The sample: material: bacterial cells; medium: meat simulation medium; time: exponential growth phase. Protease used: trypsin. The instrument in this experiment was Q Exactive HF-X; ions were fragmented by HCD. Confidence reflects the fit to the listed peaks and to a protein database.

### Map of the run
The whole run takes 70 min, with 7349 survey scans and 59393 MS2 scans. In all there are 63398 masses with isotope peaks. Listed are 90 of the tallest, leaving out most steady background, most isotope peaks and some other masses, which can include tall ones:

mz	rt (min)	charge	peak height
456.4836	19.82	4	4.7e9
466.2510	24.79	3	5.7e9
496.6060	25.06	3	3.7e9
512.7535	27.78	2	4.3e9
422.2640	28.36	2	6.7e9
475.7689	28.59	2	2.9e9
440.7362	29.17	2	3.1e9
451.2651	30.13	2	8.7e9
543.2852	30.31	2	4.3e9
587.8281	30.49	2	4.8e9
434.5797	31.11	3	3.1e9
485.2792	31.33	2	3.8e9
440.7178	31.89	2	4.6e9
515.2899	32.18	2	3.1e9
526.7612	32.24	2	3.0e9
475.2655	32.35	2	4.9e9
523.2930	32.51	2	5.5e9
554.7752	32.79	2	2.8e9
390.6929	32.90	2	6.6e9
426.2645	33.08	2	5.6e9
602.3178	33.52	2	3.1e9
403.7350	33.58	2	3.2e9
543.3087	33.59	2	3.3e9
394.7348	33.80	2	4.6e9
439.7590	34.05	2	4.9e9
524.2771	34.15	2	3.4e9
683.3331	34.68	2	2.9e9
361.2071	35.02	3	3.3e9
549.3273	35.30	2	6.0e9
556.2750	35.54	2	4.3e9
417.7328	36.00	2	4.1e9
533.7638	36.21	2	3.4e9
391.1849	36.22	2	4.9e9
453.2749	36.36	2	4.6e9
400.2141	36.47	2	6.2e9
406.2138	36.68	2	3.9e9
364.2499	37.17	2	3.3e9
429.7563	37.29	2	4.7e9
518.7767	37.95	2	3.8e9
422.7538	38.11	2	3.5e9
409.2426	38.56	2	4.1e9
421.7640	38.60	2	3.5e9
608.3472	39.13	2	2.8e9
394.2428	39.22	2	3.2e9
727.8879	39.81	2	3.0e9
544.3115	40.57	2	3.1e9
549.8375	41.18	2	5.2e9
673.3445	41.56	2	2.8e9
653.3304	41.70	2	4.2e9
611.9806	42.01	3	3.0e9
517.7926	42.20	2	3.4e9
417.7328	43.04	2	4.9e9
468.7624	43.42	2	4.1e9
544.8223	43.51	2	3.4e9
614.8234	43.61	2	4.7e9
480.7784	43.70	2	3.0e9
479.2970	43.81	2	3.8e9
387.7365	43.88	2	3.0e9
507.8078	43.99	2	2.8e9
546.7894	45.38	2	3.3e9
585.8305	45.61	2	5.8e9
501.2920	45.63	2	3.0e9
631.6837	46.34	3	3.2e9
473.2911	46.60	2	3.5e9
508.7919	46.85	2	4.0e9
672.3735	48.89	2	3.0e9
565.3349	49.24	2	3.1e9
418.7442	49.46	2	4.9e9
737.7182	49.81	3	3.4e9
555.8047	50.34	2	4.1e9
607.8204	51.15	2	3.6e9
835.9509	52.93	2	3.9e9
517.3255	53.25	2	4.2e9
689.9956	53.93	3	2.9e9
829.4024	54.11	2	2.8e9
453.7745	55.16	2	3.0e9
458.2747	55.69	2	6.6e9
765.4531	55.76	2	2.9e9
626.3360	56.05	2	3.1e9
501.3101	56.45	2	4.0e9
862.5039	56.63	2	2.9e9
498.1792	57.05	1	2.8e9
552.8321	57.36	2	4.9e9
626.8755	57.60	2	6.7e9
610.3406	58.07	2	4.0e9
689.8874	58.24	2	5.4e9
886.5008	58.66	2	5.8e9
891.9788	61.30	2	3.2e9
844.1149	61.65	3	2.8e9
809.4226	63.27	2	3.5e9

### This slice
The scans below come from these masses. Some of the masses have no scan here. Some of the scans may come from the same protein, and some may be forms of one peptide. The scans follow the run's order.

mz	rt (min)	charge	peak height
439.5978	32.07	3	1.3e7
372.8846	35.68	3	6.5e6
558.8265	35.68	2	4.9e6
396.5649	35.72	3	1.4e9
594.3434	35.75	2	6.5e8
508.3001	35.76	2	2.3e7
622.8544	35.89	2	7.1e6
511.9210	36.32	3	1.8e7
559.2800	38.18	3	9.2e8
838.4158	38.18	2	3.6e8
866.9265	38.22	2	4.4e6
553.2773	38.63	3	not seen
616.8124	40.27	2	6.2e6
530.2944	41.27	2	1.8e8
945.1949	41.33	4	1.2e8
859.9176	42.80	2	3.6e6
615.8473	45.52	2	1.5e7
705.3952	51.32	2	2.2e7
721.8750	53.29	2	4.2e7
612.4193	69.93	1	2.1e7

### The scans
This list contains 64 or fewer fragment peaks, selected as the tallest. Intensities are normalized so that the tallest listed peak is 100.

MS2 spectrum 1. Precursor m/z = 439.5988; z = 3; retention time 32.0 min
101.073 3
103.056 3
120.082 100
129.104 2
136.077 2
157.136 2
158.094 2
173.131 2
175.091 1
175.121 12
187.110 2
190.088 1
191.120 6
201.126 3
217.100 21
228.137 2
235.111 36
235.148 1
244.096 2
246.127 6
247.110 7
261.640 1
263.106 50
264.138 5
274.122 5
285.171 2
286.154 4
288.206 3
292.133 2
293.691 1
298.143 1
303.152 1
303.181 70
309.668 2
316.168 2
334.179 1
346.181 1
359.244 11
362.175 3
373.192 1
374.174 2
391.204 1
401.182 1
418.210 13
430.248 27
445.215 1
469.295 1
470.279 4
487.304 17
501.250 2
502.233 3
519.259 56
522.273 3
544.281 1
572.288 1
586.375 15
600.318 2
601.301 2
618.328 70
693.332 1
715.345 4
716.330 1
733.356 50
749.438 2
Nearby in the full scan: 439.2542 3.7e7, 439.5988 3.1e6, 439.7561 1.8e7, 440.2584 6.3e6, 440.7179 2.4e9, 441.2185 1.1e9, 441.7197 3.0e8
Ions assigned: no assignments
First choice: unidentified

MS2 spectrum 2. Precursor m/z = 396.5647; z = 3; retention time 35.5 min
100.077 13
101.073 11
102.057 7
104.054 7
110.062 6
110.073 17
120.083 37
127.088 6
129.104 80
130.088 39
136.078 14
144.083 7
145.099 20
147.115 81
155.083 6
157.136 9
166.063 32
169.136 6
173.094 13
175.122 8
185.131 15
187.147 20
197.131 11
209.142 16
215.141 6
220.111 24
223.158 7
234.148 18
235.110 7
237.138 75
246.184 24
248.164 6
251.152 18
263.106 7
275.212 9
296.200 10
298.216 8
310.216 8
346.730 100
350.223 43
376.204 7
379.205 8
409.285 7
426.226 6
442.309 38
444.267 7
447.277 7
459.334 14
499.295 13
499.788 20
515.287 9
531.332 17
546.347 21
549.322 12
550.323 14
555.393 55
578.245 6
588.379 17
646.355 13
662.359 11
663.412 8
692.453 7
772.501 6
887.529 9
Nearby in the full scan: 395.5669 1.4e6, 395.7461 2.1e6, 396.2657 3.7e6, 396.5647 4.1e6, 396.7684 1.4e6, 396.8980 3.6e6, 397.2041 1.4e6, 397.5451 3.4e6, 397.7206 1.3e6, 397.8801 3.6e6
Ions assigned: [(101.073, "imm Q"), (102.057, "imm E"), (129.104, "y1-H2O"), (130.088, "y1-NH3"), (145.099, "a2"), (147.115, "y1"), (155.083, "b2-H2O"), (173.094, "b2"), (275.212, "y2"), (442.309, "y4-NH3"), (444.267, "y8(2+)"), (459.334, "y4"), (499.295, "y9-H2O(2+)"), (499.788, "y9-NH3(2+)"), (588.379, "y5"), (772.501, "y7"), (887.529, "y8")]
First choice: ATQDALEALKK (99%)
Protein: Chaperone protein DnaK (dnaK, A0A9Q3XUY8)
Probable co-eluting peptide: VHLPVVK [z=2] - b2 237.138, y2 246.184, b3 350.223, b4 447.277, b5 546.347, y5 555.393, y6 692.453

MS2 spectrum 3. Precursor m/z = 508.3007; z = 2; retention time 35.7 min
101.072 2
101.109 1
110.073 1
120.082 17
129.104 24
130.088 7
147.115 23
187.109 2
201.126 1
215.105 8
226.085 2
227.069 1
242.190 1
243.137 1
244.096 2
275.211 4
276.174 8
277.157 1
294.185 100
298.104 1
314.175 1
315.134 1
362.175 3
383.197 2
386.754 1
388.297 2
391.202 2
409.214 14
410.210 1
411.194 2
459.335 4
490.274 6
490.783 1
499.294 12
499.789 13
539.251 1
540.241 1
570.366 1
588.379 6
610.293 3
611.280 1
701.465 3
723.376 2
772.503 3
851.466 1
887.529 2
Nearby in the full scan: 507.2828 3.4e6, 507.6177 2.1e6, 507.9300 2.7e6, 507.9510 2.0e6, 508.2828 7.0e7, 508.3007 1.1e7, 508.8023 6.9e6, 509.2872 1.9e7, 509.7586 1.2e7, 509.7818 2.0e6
Compared with scan 2, this peptide measures about 172.09 Da lighter. Shared peaks include scan 2's y1, y2, y4, y5, y7 and y8.
Ions assigned: [(101.072, "a1"), (101.109, "imm K"), (129.104, "y1-H2O"), (130.088, "y1-NH3"), (147.115, "y1"), (226.085, "b2-H2O"), (227.069, "b2-NH3"), (244.096, "b2"), (275.211, "y2"), (298.104, "b3-NH3"), (314.175, "int(ALE)"), (315.134, "b3"), (386.754, "y7(2+)"), (388.297, "y3"), (410.210, "b4-H2O"), (411.194, "b4-NH3"), (459.335, "y4"), (499.294, "parent-H2O(2+)"), (499.789, "parent-NH3(2+)"), (539.251, "b5-H2O"), (540.241, "b5-NH3"), (570.366, "y5-H2O"), (588.379, "y5"), (610.293, "b6-H2O"), (611.280, "b6-NH3"), (701.465, "y6"), (723.376, "b7-H2O"), (772.503, "y7"), (851.466, "b8-H2O"), (887.529, "y8")]
First choice: QDALEALKK (99%)
Protein: Chaperone protein DnaK (dnaK, A0A9Q3XUY8)

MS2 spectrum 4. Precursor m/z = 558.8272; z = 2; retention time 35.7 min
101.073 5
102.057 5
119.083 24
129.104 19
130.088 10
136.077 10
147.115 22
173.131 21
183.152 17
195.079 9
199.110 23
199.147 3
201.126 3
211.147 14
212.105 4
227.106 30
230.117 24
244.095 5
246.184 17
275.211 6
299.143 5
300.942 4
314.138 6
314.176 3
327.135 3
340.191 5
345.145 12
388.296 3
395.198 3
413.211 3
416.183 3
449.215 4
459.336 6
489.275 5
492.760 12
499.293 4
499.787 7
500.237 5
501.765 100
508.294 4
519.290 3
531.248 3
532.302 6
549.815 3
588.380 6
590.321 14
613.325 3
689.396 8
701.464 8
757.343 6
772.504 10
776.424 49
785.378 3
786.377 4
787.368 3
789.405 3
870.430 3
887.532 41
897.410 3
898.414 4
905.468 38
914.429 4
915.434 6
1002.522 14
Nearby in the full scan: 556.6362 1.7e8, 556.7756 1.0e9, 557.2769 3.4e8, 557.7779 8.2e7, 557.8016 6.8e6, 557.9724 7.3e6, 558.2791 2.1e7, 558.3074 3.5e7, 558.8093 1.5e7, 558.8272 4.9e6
Compared with scan 2, the neutral mass is about 71.03 Da lighter. The peaks in common include scan 2's y1, y2, y4, y5, y7 and y8.
Ions assigned: [(101.073, "imm Q"), (102.057, "imm E"), (129.104, "y1-H2O"), (130.088, "y1-NH3"), (147.115, "y1"), (212.105, "b2-H2O"), (230.117, "b2"), (275.211, "y2"), (314.176, "int(ALE)"), (327.135, "b3-H2O"), (345.145, "b3"), (388.296, "y3"), (416.183, "b4"), (459.336, "y4"), (499.293, "y9-H2O(2+)"), (499.787, "y9-NH3(2+)"), (508.294, "y9(2+)"), (549.815, "parent-H2O(2+)"), (588.380, "y5"), (701.464, "y6"), (772.504, "y7"), (887.532, "y8")]
First choice: TQDALEALKK (99%)
Protein: Chaperone protein DnaK (dnaK, A0A9Q3XUY8)

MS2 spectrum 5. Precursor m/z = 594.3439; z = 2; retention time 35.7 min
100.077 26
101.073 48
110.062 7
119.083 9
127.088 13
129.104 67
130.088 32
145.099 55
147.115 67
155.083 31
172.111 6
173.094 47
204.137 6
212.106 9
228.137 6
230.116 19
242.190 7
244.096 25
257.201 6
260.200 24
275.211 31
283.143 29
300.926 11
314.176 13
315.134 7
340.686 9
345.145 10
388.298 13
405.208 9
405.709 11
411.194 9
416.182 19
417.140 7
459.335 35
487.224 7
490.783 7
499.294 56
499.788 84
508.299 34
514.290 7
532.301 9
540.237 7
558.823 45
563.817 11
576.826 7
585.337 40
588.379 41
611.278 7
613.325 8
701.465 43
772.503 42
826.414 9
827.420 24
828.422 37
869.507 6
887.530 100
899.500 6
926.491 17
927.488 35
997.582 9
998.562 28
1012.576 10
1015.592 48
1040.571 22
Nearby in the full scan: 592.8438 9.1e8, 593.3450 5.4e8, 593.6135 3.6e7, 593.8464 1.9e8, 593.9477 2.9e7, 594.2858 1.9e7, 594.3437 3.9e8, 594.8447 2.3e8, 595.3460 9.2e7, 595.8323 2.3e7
Same neutral mass as scan 2, at another charge and at about the same time. The peaks in common include scan 2's b2, y1, y2, y4, y5, y7 and y8.
Ions assigned: [(101.073, "imm Q"), (129.104, "y1-H2O"), (130.088, "y1-NH3"), (145.099, "a2"), (147.115, "y1"), (155.083, "b2-H2O"), (173.094, "b2"), (212.106, "int(TQ-H2O)"), (230.116, "int(TQ)"), (242.190, "int(LK)"), (244.096, "int(QD)"), (257.201, "y2-H2O"), (275.211, "y2"), (283.143, "b3-H2O"), (314.176, "int(ALE)"), (315.134, "int(QDA)"), (345.145, "int(TQD)"), (388.298, "y3"), (416.182, "b4"), (459.335, "y4"), (487.224, "b5"), (499.294, "y9-H2O(2+)"), (499.788, "y9-NH3(2+)"), (508.299, "y9(2+)"), (558.823, "y10(2+)"), (585.337, "parent-H2O(2+)"), (588.379, "y5"), (701.465, "y6"), (772.503, "y7"), (887.530, "y8"), (997.582, "y9-H2O"), (998.562, "y9-NH3"), (1015.592, "y9")]
First choice: ATQDALEALKK (99%)
Protein: Chaperone protein DnaK (dnaK, A0A9Q3XUY8)

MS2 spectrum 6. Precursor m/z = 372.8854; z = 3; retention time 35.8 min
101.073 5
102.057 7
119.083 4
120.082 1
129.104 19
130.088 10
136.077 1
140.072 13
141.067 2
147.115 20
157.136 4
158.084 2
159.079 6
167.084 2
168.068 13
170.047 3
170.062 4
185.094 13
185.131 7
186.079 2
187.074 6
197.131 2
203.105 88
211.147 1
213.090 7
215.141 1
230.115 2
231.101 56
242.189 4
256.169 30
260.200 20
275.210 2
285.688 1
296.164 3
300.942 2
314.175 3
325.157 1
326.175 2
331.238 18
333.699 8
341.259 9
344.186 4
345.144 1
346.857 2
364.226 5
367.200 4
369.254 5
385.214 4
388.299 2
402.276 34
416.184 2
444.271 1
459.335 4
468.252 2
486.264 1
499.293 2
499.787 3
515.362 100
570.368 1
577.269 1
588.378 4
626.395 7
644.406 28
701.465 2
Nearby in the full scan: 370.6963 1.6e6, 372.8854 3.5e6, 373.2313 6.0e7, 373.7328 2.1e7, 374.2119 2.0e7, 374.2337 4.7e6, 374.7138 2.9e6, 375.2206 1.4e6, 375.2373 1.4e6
Same neutral mass as scan 4, in a different charge state and at about the same time. Shared peaks include scan 4's b3, b4, y1, y2, y3, y4, y5 and y6.
Ions assigned: [(101.073, "imm Q"), (102.057, "imm E"), (129.104, "y1-H2O"), (130.088, "y1-NH3"), (147.115, "y1"), (213.090, "b2-NH3"), (230.115, "b2"), (275.210, "y2"), (285.688, "y5-H2O(2+)"), (345.144, "b3"), (388.299, "y3"), (416.184, "b4"), (444.271, "y8(2+)"), (459.335, "y4"), (499.293, "y9-H2O(2+)"), (499.787, "y9-NH3(2+)"), (570.368, "y5-H2O"), (588.378, "y5"), (701.465, "y6")]
First choice: TQDALEALKK (90%)
Protein: Chaperone protein DnaK (dnaK, A0A9Q3XUY8)

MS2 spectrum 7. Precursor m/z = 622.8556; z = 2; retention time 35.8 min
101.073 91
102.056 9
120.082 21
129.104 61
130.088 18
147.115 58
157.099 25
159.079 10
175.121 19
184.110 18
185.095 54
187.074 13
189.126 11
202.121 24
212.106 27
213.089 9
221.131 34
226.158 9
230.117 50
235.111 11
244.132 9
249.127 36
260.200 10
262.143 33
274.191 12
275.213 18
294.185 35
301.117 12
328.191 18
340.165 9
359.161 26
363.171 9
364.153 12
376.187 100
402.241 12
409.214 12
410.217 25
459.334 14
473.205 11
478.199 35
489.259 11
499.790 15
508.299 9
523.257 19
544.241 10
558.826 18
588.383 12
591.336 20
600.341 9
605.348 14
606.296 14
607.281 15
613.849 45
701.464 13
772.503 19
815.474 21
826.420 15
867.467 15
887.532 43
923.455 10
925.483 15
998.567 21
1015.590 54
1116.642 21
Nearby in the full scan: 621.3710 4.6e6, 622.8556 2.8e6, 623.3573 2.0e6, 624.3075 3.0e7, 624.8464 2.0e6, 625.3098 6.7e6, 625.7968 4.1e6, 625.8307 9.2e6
Against scan 5, the neutral mass is about 57.02 Da heavier. Recurring here: scan 5's y4, y5, y6, y7, y8, y9, y9(2+) and y10(2+). Shifted by that mass: that scan's b2 to 230.117, b4 to 473.205, b5 to 544.241.
Ions assigned: [(101.073, "a1"), (102.056, "imm E"), (129.104, "y1-H2O"), (130.088, "y1-NH3"), (147.115, "y1"), (202.121, "a2"), (212.106, "b2-H2O"), (230.117, "b2"), (275.213, "y2"), (340.165, "b3-H2O"), (459.334, "y4"), (473.205, "b4"), (499.790, "y9-NH3(2+)"), (508.299, "y9(2+)"), (544.241, "b5"), (558.826, "y10(2+)"), (588.383, "y5"), (613.849, "parent-H2O(2+)"), (701.464, "y6"), (772.503, "y7"), (887.532, "y8"), (998.567, "y9-NH3"), (1015.590, "y9"), (1116.642, "y10")]
First choice: (+57.02)-ATQDALEALKK (75%)
Protein: Chaperone protein DnaK (dnaK, A0A9Q3XUY8), if the peptide is right

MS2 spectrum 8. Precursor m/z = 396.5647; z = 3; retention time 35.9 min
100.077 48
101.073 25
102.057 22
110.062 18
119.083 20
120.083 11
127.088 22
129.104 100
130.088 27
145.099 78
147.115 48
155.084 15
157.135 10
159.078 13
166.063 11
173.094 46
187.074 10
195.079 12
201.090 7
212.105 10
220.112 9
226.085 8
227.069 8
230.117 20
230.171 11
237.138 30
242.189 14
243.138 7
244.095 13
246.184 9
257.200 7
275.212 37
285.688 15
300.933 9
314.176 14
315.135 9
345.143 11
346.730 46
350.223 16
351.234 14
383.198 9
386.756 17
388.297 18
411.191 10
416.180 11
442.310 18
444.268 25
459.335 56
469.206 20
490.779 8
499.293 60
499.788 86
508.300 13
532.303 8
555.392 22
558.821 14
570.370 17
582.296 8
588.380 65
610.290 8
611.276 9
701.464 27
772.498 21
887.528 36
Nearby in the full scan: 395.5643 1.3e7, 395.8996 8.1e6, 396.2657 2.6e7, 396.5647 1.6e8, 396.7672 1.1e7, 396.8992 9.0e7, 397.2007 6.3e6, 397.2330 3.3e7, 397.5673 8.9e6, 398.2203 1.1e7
Same precursor as scan 2 and at about the same time. The peaks in common include scan 2's b2, y1, y2, y4, y5, y7, y8 and y8(2+).
Ions assigned: [(101.073, "imm Q"), (102.057, "imm E"), (129.104, "y1-H2O"), (130.088, "y1-NH3"), (145.099, "a2"), (147.115, "y1"), (155.084, "b2-H2O"), (159.078, "int(DA-CO)"), (173.094, "b2"), (187.074, "int(DA)"), (201.090, "int(EA)"), (212.105, "int(TQ-H2O)"), (230.117, "int(TQ)"), (230.171, "y4(2+)"), (242.189, "int(LK)"), (243.138, "int(LE)"), (244.095, "int(QD)"), (257.200, "y2-H2O"), (275.212, "y2"), (285.688, "y5-H2O(2+)"), (314.176, "int(ALE)"), (315.135, "int(QDA)"), (345.143, "int(TQD)"), (351.234, "y6(2+)"), (386.756, "y7(2+)"), (388.297, "y3"), (416.180, "b4"), (442.310, "y4-NH3"), (444.268, "y8(2+)"), (459.335, "y4"), (469.206, "b5-H2O"), (499.293, "y9-H2O(2+)"), (499.788, "y9-NH3(2+)"), (508.300, "y9(2+)"), (558.821, "y10(2+)"), (570.370, "y5-H2O"), (582.296, "b6-H2O"), (588.380, "y5"), (701.464, "y6"), (772.498, "y7"), (887.528, "y8")]
First choice: ATQDALEALKK (99%)
Protein: Chaperone protein DnaK (dnaK, A0A9Q3XUY8)

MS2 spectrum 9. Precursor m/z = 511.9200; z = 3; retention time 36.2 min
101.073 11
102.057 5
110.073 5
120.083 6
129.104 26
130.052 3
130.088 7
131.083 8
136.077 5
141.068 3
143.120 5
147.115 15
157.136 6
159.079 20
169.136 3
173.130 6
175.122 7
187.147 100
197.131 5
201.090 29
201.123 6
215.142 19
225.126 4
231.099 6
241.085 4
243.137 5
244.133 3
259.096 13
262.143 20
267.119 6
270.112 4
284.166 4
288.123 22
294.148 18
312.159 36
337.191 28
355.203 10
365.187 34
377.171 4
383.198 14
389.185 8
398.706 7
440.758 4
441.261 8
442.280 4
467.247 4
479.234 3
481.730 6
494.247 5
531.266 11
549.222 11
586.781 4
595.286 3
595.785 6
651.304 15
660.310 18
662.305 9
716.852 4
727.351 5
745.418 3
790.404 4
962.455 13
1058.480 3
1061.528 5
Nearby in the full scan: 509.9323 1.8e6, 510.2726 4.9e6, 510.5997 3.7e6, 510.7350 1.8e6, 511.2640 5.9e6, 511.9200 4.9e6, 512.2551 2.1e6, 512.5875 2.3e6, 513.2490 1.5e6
Ions assigned: [(102.057, "imm E"), (129.104, "y1-H2O"), (130.088, "y1-NH3"), (147.115, "y1"), (187.147, "a2"), (197.131, "b2-H2O"), (215.142, "b2"), (225.126, "int(LE-H2O)"), (231.099, "int(EE-CO)"), (241.085, "int(EE-H2O)"), (243.137, "int(LE)"), (244.133, "y2-H2O"), (259.096, "int(EE)"), (262.143, "y2"), (377.171, "y3"), (481.730, "y9(2+)"), (531.266, "y10(2+)"), (549.222, "y5"), (586.781, "y11-H2O(2+)"), (595.785, "y11(2+)"), (651.304, "y12-H2O(2+)"), (660.310, "y12(2+)"), (662.305, "y6"), (716.852, "y13(2+)"), (790.404, "y7"), (962.455, "y9"), (1061.528, "y10")]
First choice: TLEEVGDKLGDDDK (99%)
Protein: Chaperone protein DnaK (dnaK, A0A9Q3XUY8)

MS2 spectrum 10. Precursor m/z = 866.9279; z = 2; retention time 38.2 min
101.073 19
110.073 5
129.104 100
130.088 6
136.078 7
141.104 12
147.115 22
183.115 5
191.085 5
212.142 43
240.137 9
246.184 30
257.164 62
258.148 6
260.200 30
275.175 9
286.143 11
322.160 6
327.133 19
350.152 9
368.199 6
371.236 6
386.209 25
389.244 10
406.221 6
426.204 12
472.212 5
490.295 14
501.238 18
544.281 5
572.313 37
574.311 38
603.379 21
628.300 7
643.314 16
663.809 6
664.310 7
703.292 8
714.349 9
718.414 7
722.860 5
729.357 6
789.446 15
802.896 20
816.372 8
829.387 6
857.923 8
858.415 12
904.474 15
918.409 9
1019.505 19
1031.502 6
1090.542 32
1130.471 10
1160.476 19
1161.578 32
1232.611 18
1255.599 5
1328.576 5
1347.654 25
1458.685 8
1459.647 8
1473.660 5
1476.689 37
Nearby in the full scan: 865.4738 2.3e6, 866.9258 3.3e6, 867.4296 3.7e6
Ions assigned: [(101.073, "a1"), (129.104, "y1-H2O"), (130.088, "y1-NH3"), (147.115, "y1"), (240.137, "b2-NH3"), (257.164, "b2"), (258.148, "int(KE)"), (260.200, "y2"), (368.199, "b3-H2O"), (371.236, "y3-H2O"), (386.209, "b3"), (389.244, "y3"), (490.295, "y4"), (501.238, "b4"), (603.379, "y5"), (643.314, "b6"), (663.809, "b13-H2O(2+)"), (664.310, "b13-H2O(2+) iso1"), (714.349, "b7"), (718.414, "y6"), (789.446, "y7"), (802.896, "y15(2+)"), (829.387, "b8"), (857.923, "parent-H2O(2+)"), (858.415, "parent-NH3(2+)"), (904.474, "y8"), (1019.505, "y9"), (1090.542, "y10"), (1130.471, "b11"), (1161.578, "y11"), (1232.611, "y12"), (1347.654, "y13"), (1458.685, "y14-H2O"), (1473.660, "b14"), (1476.689, "y14")]
First choice: (+57.02)-AKEDAAADDADLTELK (80%)
Protein: Chaperone protein DnaK (dnaK, A0A9Q3XUY8), if the peptide is right

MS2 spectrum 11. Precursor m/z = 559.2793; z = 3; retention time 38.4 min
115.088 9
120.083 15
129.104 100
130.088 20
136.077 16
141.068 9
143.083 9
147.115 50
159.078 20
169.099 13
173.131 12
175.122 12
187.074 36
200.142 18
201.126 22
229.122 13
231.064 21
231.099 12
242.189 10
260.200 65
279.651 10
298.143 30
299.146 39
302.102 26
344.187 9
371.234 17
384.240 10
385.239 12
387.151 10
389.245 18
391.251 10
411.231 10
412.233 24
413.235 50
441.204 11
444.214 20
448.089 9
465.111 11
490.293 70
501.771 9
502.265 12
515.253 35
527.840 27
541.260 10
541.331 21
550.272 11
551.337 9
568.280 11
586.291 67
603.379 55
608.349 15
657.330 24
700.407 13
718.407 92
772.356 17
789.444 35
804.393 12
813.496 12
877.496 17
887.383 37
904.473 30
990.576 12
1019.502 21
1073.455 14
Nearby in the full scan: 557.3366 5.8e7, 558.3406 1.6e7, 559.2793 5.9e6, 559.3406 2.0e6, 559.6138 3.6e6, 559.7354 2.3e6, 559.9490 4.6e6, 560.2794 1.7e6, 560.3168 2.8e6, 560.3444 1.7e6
Ions assigned: [(115.088, "int(AA-CO)"), (129.104, "y1-H2O"), (130.088, "y1-NH3"), (143.083, "int(AA)"), (147.115, "y1"), (159.078, "int(DA-CO)"), (187.074, "int(DA)"), (200.142, "b2"), (201.126, "int(DL-CO)"), (229.122, "int(DL)"), (231.064, "int(DD)"), (231.099, "int(TE)"), (242.189, "y2-H2O"), (260.200, "y2"), (302.102, "int(ADD)"), (344.187, "int(LTE)"), (371.234, "y3-H2O"), (389.245, "y3"), (444.214, "b4"), (490.293, "y4"), (515.253, "b5"), (568.280, "b6-H2O"), (586.291, "b6"), (603.379, "y5"), (657.330, "b7"), (718.407, "y6"), (772.356, "b8"), (789.444, "y7"), (887.383, "b9"), (904.473, "y8"), (1019.502, "y9"), (1073.455, "b11")]
First choice: AKEDAAADDADLTELK (99%)
Protein: Chaperone protein DnaK (dnaK, A0A9Q3XUY8)

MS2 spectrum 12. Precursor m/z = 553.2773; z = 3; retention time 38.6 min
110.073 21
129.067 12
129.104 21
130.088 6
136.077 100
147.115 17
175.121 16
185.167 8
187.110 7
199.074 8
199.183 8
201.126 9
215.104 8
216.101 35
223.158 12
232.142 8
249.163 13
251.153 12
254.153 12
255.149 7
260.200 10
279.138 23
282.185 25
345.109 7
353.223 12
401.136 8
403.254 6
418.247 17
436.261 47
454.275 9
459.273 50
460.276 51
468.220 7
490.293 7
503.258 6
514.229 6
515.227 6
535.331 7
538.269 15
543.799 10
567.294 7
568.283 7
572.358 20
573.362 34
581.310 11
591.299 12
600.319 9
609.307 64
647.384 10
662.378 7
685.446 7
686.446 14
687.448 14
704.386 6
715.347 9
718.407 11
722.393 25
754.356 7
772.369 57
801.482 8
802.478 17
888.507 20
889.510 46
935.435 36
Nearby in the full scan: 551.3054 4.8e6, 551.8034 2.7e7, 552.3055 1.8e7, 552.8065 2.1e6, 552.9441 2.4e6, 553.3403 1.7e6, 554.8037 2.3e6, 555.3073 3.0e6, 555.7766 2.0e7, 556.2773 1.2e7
Ions assigned: [(129.104, "y1-H2O"), (130.088, "y1-NH3"), (147.115, "y1"), (260.200, "y2"), (490.293, "y4"), (568.283, "b6"), (718.407, "y6")]
First choice: AKED(-18.01)AAADDADLTELK (20%); else AKE(-18.01)DAAADDADLTELK (10%); else AKEDAAAD(-18.01)DADLTELK (5%)
Too few site-determining ions to place the modification firmly.
Protein: Chaperone protein DnaK (dnaK, A0A9Q3XUY8), if the peptide is right

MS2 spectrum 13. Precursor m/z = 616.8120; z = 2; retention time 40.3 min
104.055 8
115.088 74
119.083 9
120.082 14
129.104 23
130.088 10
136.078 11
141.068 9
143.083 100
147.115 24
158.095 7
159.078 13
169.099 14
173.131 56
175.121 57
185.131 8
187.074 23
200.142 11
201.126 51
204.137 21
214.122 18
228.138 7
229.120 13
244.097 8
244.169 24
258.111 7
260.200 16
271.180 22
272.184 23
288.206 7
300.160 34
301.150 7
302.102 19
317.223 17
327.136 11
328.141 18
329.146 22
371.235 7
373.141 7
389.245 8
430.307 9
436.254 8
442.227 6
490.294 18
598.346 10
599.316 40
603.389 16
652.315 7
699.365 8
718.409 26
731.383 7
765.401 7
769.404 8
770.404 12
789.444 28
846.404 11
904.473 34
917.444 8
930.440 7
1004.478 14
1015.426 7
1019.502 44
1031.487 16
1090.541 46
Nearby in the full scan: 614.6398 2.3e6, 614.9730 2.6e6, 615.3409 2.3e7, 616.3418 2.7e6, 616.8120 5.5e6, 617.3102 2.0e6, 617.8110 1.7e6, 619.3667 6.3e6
Against scan 11, the neutral mass is about 443.21 Da lighter. The peaks in common include scan 11's y1, y2, y3, y4, y6, y7, y8 and y9. Shifted by that mass: that scan's b6 to 143.083 (b2 here), b7 to 214.122 (b3 here), b8 to 329.146 (b4 here).
Ions assigned: [(115.088, "a2"), (129.104, "y1-H2O"), (130.088, "y1-NH3"), (143.083, "b2"), (147.115, "y1"), (214.122, "b3"), (258.111, "int(AAD)"), (260.200, "y2"), (300.160, "int(ADL)"), (302.102, "int(ADD)"), (329.146, "b4"), (371.235, "y3-H2O"), (373.141, "int(AADD)"), (389.245, "y3"), (490.294, "y4"), (718.409, "y6"), (789.444, "y7"), (904.473, "y8"), (1019.502, "y9"), (1090.541, "y10")]
First choice: AAADDADLTELK (99%)
Protein: Chaperone protein DnaK (dnaK, A0A9Q3XUY8)

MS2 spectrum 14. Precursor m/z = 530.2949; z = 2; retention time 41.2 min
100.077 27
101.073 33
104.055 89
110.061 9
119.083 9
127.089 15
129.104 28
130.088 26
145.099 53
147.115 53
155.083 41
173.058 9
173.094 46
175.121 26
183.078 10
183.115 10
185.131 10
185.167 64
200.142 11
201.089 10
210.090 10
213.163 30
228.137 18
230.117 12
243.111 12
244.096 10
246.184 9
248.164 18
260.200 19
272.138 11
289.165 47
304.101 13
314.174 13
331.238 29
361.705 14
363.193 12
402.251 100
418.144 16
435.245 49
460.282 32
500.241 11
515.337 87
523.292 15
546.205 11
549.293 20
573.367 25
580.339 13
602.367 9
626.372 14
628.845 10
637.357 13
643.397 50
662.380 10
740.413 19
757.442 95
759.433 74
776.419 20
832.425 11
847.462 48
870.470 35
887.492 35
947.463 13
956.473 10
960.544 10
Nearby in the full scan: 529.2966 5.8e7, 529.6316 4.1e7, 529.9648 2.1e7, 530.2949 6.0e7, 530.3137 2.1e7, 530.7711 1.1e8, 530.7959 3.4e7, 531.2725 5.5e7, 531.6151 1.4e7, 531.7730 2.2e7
Compared with scan 2, the neutral mass is about 128.10 Da lighter. The peaks in common include that scan's b2 and y1. Shifted by that mass: scan 2's y4 to 331.238 (y3 here), y5 to 460.282 (y4 here), y8 to 759.433 (y7 here).
Ions assigned: [(101.073, "imm Q"), (129.104, "y1-H2O"), (130.088, "y1-NH3"), (145.099, "a2"), (147.115, "y1"), (155.083, "b2-H2O"), (173.094, "b2"), (260.200, "y2"), (314.174, "int(ALE)"), (331.238, "y3"), (435.245, "y8-H2O(2+)"), (460.282, "y4"), (573.367, "y5"), (759.433, "y7"), (870.470, "y8-NH3"), (887.492, "y8")]
First choice: ATQDALEALK (99%)
Protein: Chaperone protein DnaK (dnaK, A0A9Q3XUY8)
Probable co-eluting peptide: DGMNQILNR [z=2] - b2 173.058, y1 175.121, y2 289.165, b3 304.101, y3 402.251, b4 418.144, y4 515.337, b5 546.205, y5 643.397, y6 757.442

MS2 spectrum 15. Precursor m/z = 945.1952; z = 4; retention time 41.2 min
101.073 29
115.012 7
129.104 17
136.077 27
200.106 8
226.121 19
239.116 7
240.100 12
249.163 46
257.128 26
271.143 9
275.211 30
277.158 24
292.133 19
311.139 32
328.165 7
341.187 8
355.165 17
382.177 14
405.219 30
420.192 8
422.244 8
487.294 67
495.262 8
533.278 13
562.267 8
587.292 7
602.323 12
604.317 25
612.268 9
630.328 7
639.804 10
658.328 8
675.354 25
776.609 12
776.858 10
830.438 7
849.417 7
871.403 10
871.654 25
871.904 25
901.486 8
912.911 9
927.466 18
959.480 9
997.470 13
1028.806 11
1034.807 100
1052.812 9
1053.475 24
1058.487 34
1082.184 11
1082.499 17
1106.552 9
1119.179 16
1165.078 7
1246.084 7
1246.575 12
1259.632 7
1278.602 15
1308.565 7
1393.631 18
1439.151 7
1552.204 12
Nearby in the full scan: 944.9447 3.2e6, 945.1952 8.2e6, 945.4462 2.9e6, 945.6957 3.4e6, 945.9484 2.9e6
Ions assigned: [(101.073, "imm Q"), (129.104, "y1-H2O"), (136.077, "imm Y"), (200.106, "int(QA)"), (226.121, "int(PQ)"), (249.163, "a2"), (257.128, "int(QQ)"), (271.143, "int(QAA)"), (275.211, "y2"), (277.158, "b2"), (292.133, "int(YQ)"), (328.165, "int(QQA)"), (341.187, "int(PDK)"), (355.165, "int(PQE)"), (405.219, "b3"), (420.192, "int(YQQ)"), (487.294, "y4"), (533.278, "b4"), (587.292, "b5-NH3"), (602.323, "y5"), (604.317, "b5"), (612.268, "int(PQEGAE)"), (639.804, "y11(2+)"), (658.328, "b6-NH3"), (675.354, "b6"), (830.438, "y7"), (959.480, "y8"), (1034.807, "y29(3+)"), (1053.475, "y19(2+)"), (1058.487, "y30(3+)"), (1106.552, "y9"), (1246.084, "y23(2+)"), (1246.575, "y23(2+) iso1"), (1278.602, "y11"), (1393.631, "y12"), (1439.151, "y27(2+)")]
First choice: LYQQAAPQEGAEGEAKPADDNTVDGDFEEVDPDKK as its M+1 isotope (85%)
Protein: Chaperone protein DnaK (dnaK, A0A9Q3XUY8)

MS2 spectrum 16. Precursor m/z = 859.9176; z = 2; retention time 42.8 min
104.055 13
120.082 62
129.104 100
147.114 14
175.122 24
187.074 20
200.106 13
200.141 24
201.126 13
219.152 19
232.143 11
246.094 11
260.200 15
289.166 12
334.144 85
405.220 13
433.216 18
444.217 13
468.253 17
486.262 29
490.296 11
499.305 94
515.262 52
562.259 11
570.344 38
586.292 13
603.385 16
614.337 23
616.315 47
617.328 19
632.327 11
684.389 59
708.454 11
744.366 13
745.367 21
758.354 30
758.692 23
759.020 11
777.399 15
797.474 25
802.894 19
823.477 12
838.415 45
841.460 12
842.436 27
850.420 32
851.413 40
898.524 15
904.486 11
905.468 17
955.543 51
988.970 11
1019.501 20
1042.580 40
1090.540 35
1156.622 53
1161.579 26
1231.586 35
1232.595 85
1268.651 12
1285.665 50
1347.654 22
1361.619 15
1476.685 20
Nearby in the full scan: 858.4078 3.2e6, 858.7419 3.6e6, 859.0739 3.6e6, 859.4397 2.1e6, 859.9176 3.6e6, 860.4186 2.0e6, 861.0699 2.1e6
Compared with scan 11, the neutral mass is about 43.00 Da heavier. Recurring here: scan 11's y1, y2, y4, y5 and y9.
Ions assigned: [(129.104, "y1-H2O"), (147.114, "y1"), (260.200, "y2"), (490.296, "y4"), (603.385, "y5"), (802.894, "y15(2+)"), (851.413, "parent-NH3(2+)"), (1019.501, "y9"), (1090.540, "y10"), (1161.579, "y11"), (1347.654, "y13"), (1476.685, "y14")]
First choice: (+43.01)-AKEDAAADDADLTELK (70%)
Protein: Chaperone protein DnaK (dnaK, A0A9Q3XUY8), if the peptide is right

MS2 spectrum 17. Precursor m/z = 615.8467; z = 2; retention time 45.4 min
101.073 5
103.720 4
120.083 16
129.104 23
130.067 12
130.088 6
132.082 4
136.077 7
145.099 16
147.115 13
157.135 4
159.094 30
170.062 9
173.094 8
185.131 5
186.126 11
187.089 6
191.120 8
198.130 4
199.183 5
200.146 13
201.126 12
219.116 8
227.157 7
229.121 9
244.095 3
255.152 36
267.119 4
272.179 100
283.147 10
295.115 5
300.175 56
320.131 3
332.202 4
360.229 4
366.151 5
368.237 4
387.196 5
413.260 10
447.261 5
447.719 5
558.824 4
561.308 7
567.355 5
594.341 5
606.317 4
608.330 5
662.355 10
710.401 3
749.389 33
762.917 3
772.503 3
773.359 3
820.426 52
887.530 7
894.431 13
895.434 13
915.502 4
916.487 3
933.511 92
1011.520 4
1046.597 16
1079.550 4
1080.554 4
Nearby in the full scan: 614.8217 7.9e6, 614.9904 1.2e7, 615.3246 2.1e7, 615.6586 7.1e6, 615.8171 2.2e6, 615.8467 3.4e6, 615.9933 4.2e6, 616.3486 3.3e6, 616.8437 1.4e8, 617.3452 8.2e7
Ions assigned: no assignments
First choice: no confident match

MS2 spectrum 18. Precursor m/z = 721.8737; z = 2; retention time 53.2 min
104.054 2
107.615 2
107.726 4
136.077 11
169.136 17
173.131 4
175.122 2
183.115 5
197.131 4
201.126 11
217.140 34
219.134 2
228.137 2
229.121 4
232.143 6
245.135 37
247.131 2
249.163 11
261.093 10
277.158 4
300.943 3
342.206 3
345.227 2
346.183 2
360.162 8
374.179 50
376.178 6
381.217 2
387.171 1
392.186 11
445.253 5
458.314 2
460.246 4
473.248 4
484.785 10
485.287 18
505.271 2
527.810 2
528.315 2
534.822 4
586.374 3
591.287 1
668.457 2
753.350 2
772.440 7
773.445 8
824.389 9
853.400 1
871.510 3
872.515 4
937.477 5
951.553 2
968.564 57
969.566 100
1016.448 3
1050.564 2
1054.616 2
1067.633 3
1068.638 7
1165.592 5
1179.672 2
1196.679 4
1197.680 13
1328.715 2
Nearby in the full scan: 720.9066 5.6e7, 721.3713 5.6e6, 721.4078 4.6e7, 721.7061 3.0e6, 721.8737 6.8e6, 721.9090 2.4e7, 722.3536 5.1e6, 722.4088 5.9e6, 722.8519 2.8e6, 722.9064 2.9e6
Ions assigned: [(136.077, "imm Y"), (249.163, "a2"), (277.158, "b2"), (374.179, "b3-H2O"), (381.217, "y3"), (392.186, "b3"), (505.271, "b4"), (753.350, "y6"), (824.389, "y7"), (937.477, "y8"), (1050.564, "y9"), (1165.592, "y10")]
First choice: YLDLIANEESFK as its M+1 isotope (75%)
Protein: Lysine--tRNA ligase (lysS, A0ABP2BCA6), if the peptide is right
Probable co-eluting peptide: IMEVPVGEQLIGR [z=2] - y1 175.122, y2 232.143, b2 245.135, y3 345.227, y4 458.314, b4 473.248, y5 586.374, y7 772.440, y8 871.510, y9 968.564, y10 1067.633, y11 1196.679

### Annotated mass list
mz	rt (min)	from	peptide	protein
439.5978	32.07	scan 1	unknown	-
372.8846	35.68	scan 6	TQDALEALKK	dnaK
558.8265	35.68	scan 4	TQDALEALKK	dnaK
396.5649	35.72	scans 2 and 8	ATQDALEALKK	dnaK
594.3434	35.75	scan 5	ATQDALEALKK	dnaK
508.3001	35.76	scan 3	QDALEALKK	dnaK
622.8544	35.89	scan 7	(+57.02)-ATQDALEALKK (uncertain)	dnaK, if the peptide is right
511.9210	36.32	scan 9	TLEEVGDKLGDDDK	dnaK
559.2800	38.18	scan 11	AKEDAAADDADLTELK	dnaK
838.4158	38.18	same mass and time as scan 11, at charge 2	AKEDAAADDADLTELK	dnaK
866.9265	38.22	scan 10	(+57.02)-AKEDAAADDADLTELK (uncertain)	dnaK, if the peptide is right
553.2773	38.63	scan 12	AKED(-18.01)AAADDADLTELK (only a guess)	dnaK, if the peptide is right
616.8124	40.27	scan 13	AAADDADLTELK	dnaK
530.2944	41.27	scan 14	ATQDALEALK	dnaK
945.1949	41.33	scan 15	LYQQAAPQEGAEGEAKPADDNTVDGDFEEVDPDKK as its M+1 isotope	dnaK
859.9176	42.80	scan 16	(+43.01)-AKEDAAADDADLTELK (uncertain)	dnaK, if the peptide is right
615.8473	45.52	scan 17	unknown	-
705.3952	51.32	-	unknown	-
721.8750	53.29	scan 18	YLDLIANEESFK as its M+1 isotope (uncertain)	lysS, if the peptide is right
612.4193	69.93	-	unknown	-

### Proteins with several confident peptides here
- Scans 2, 3, 4, 5, 6, 8, 9, 11, 13, 14 and 15: 8 peptides of Chaperone protein DnaK (dnaK, A0A9Q3XUY8). These scans cover residues 520-533, 535-561 and 578-612 of its 614 residues. Scans 7, 10, 12 and 16 may belong here too.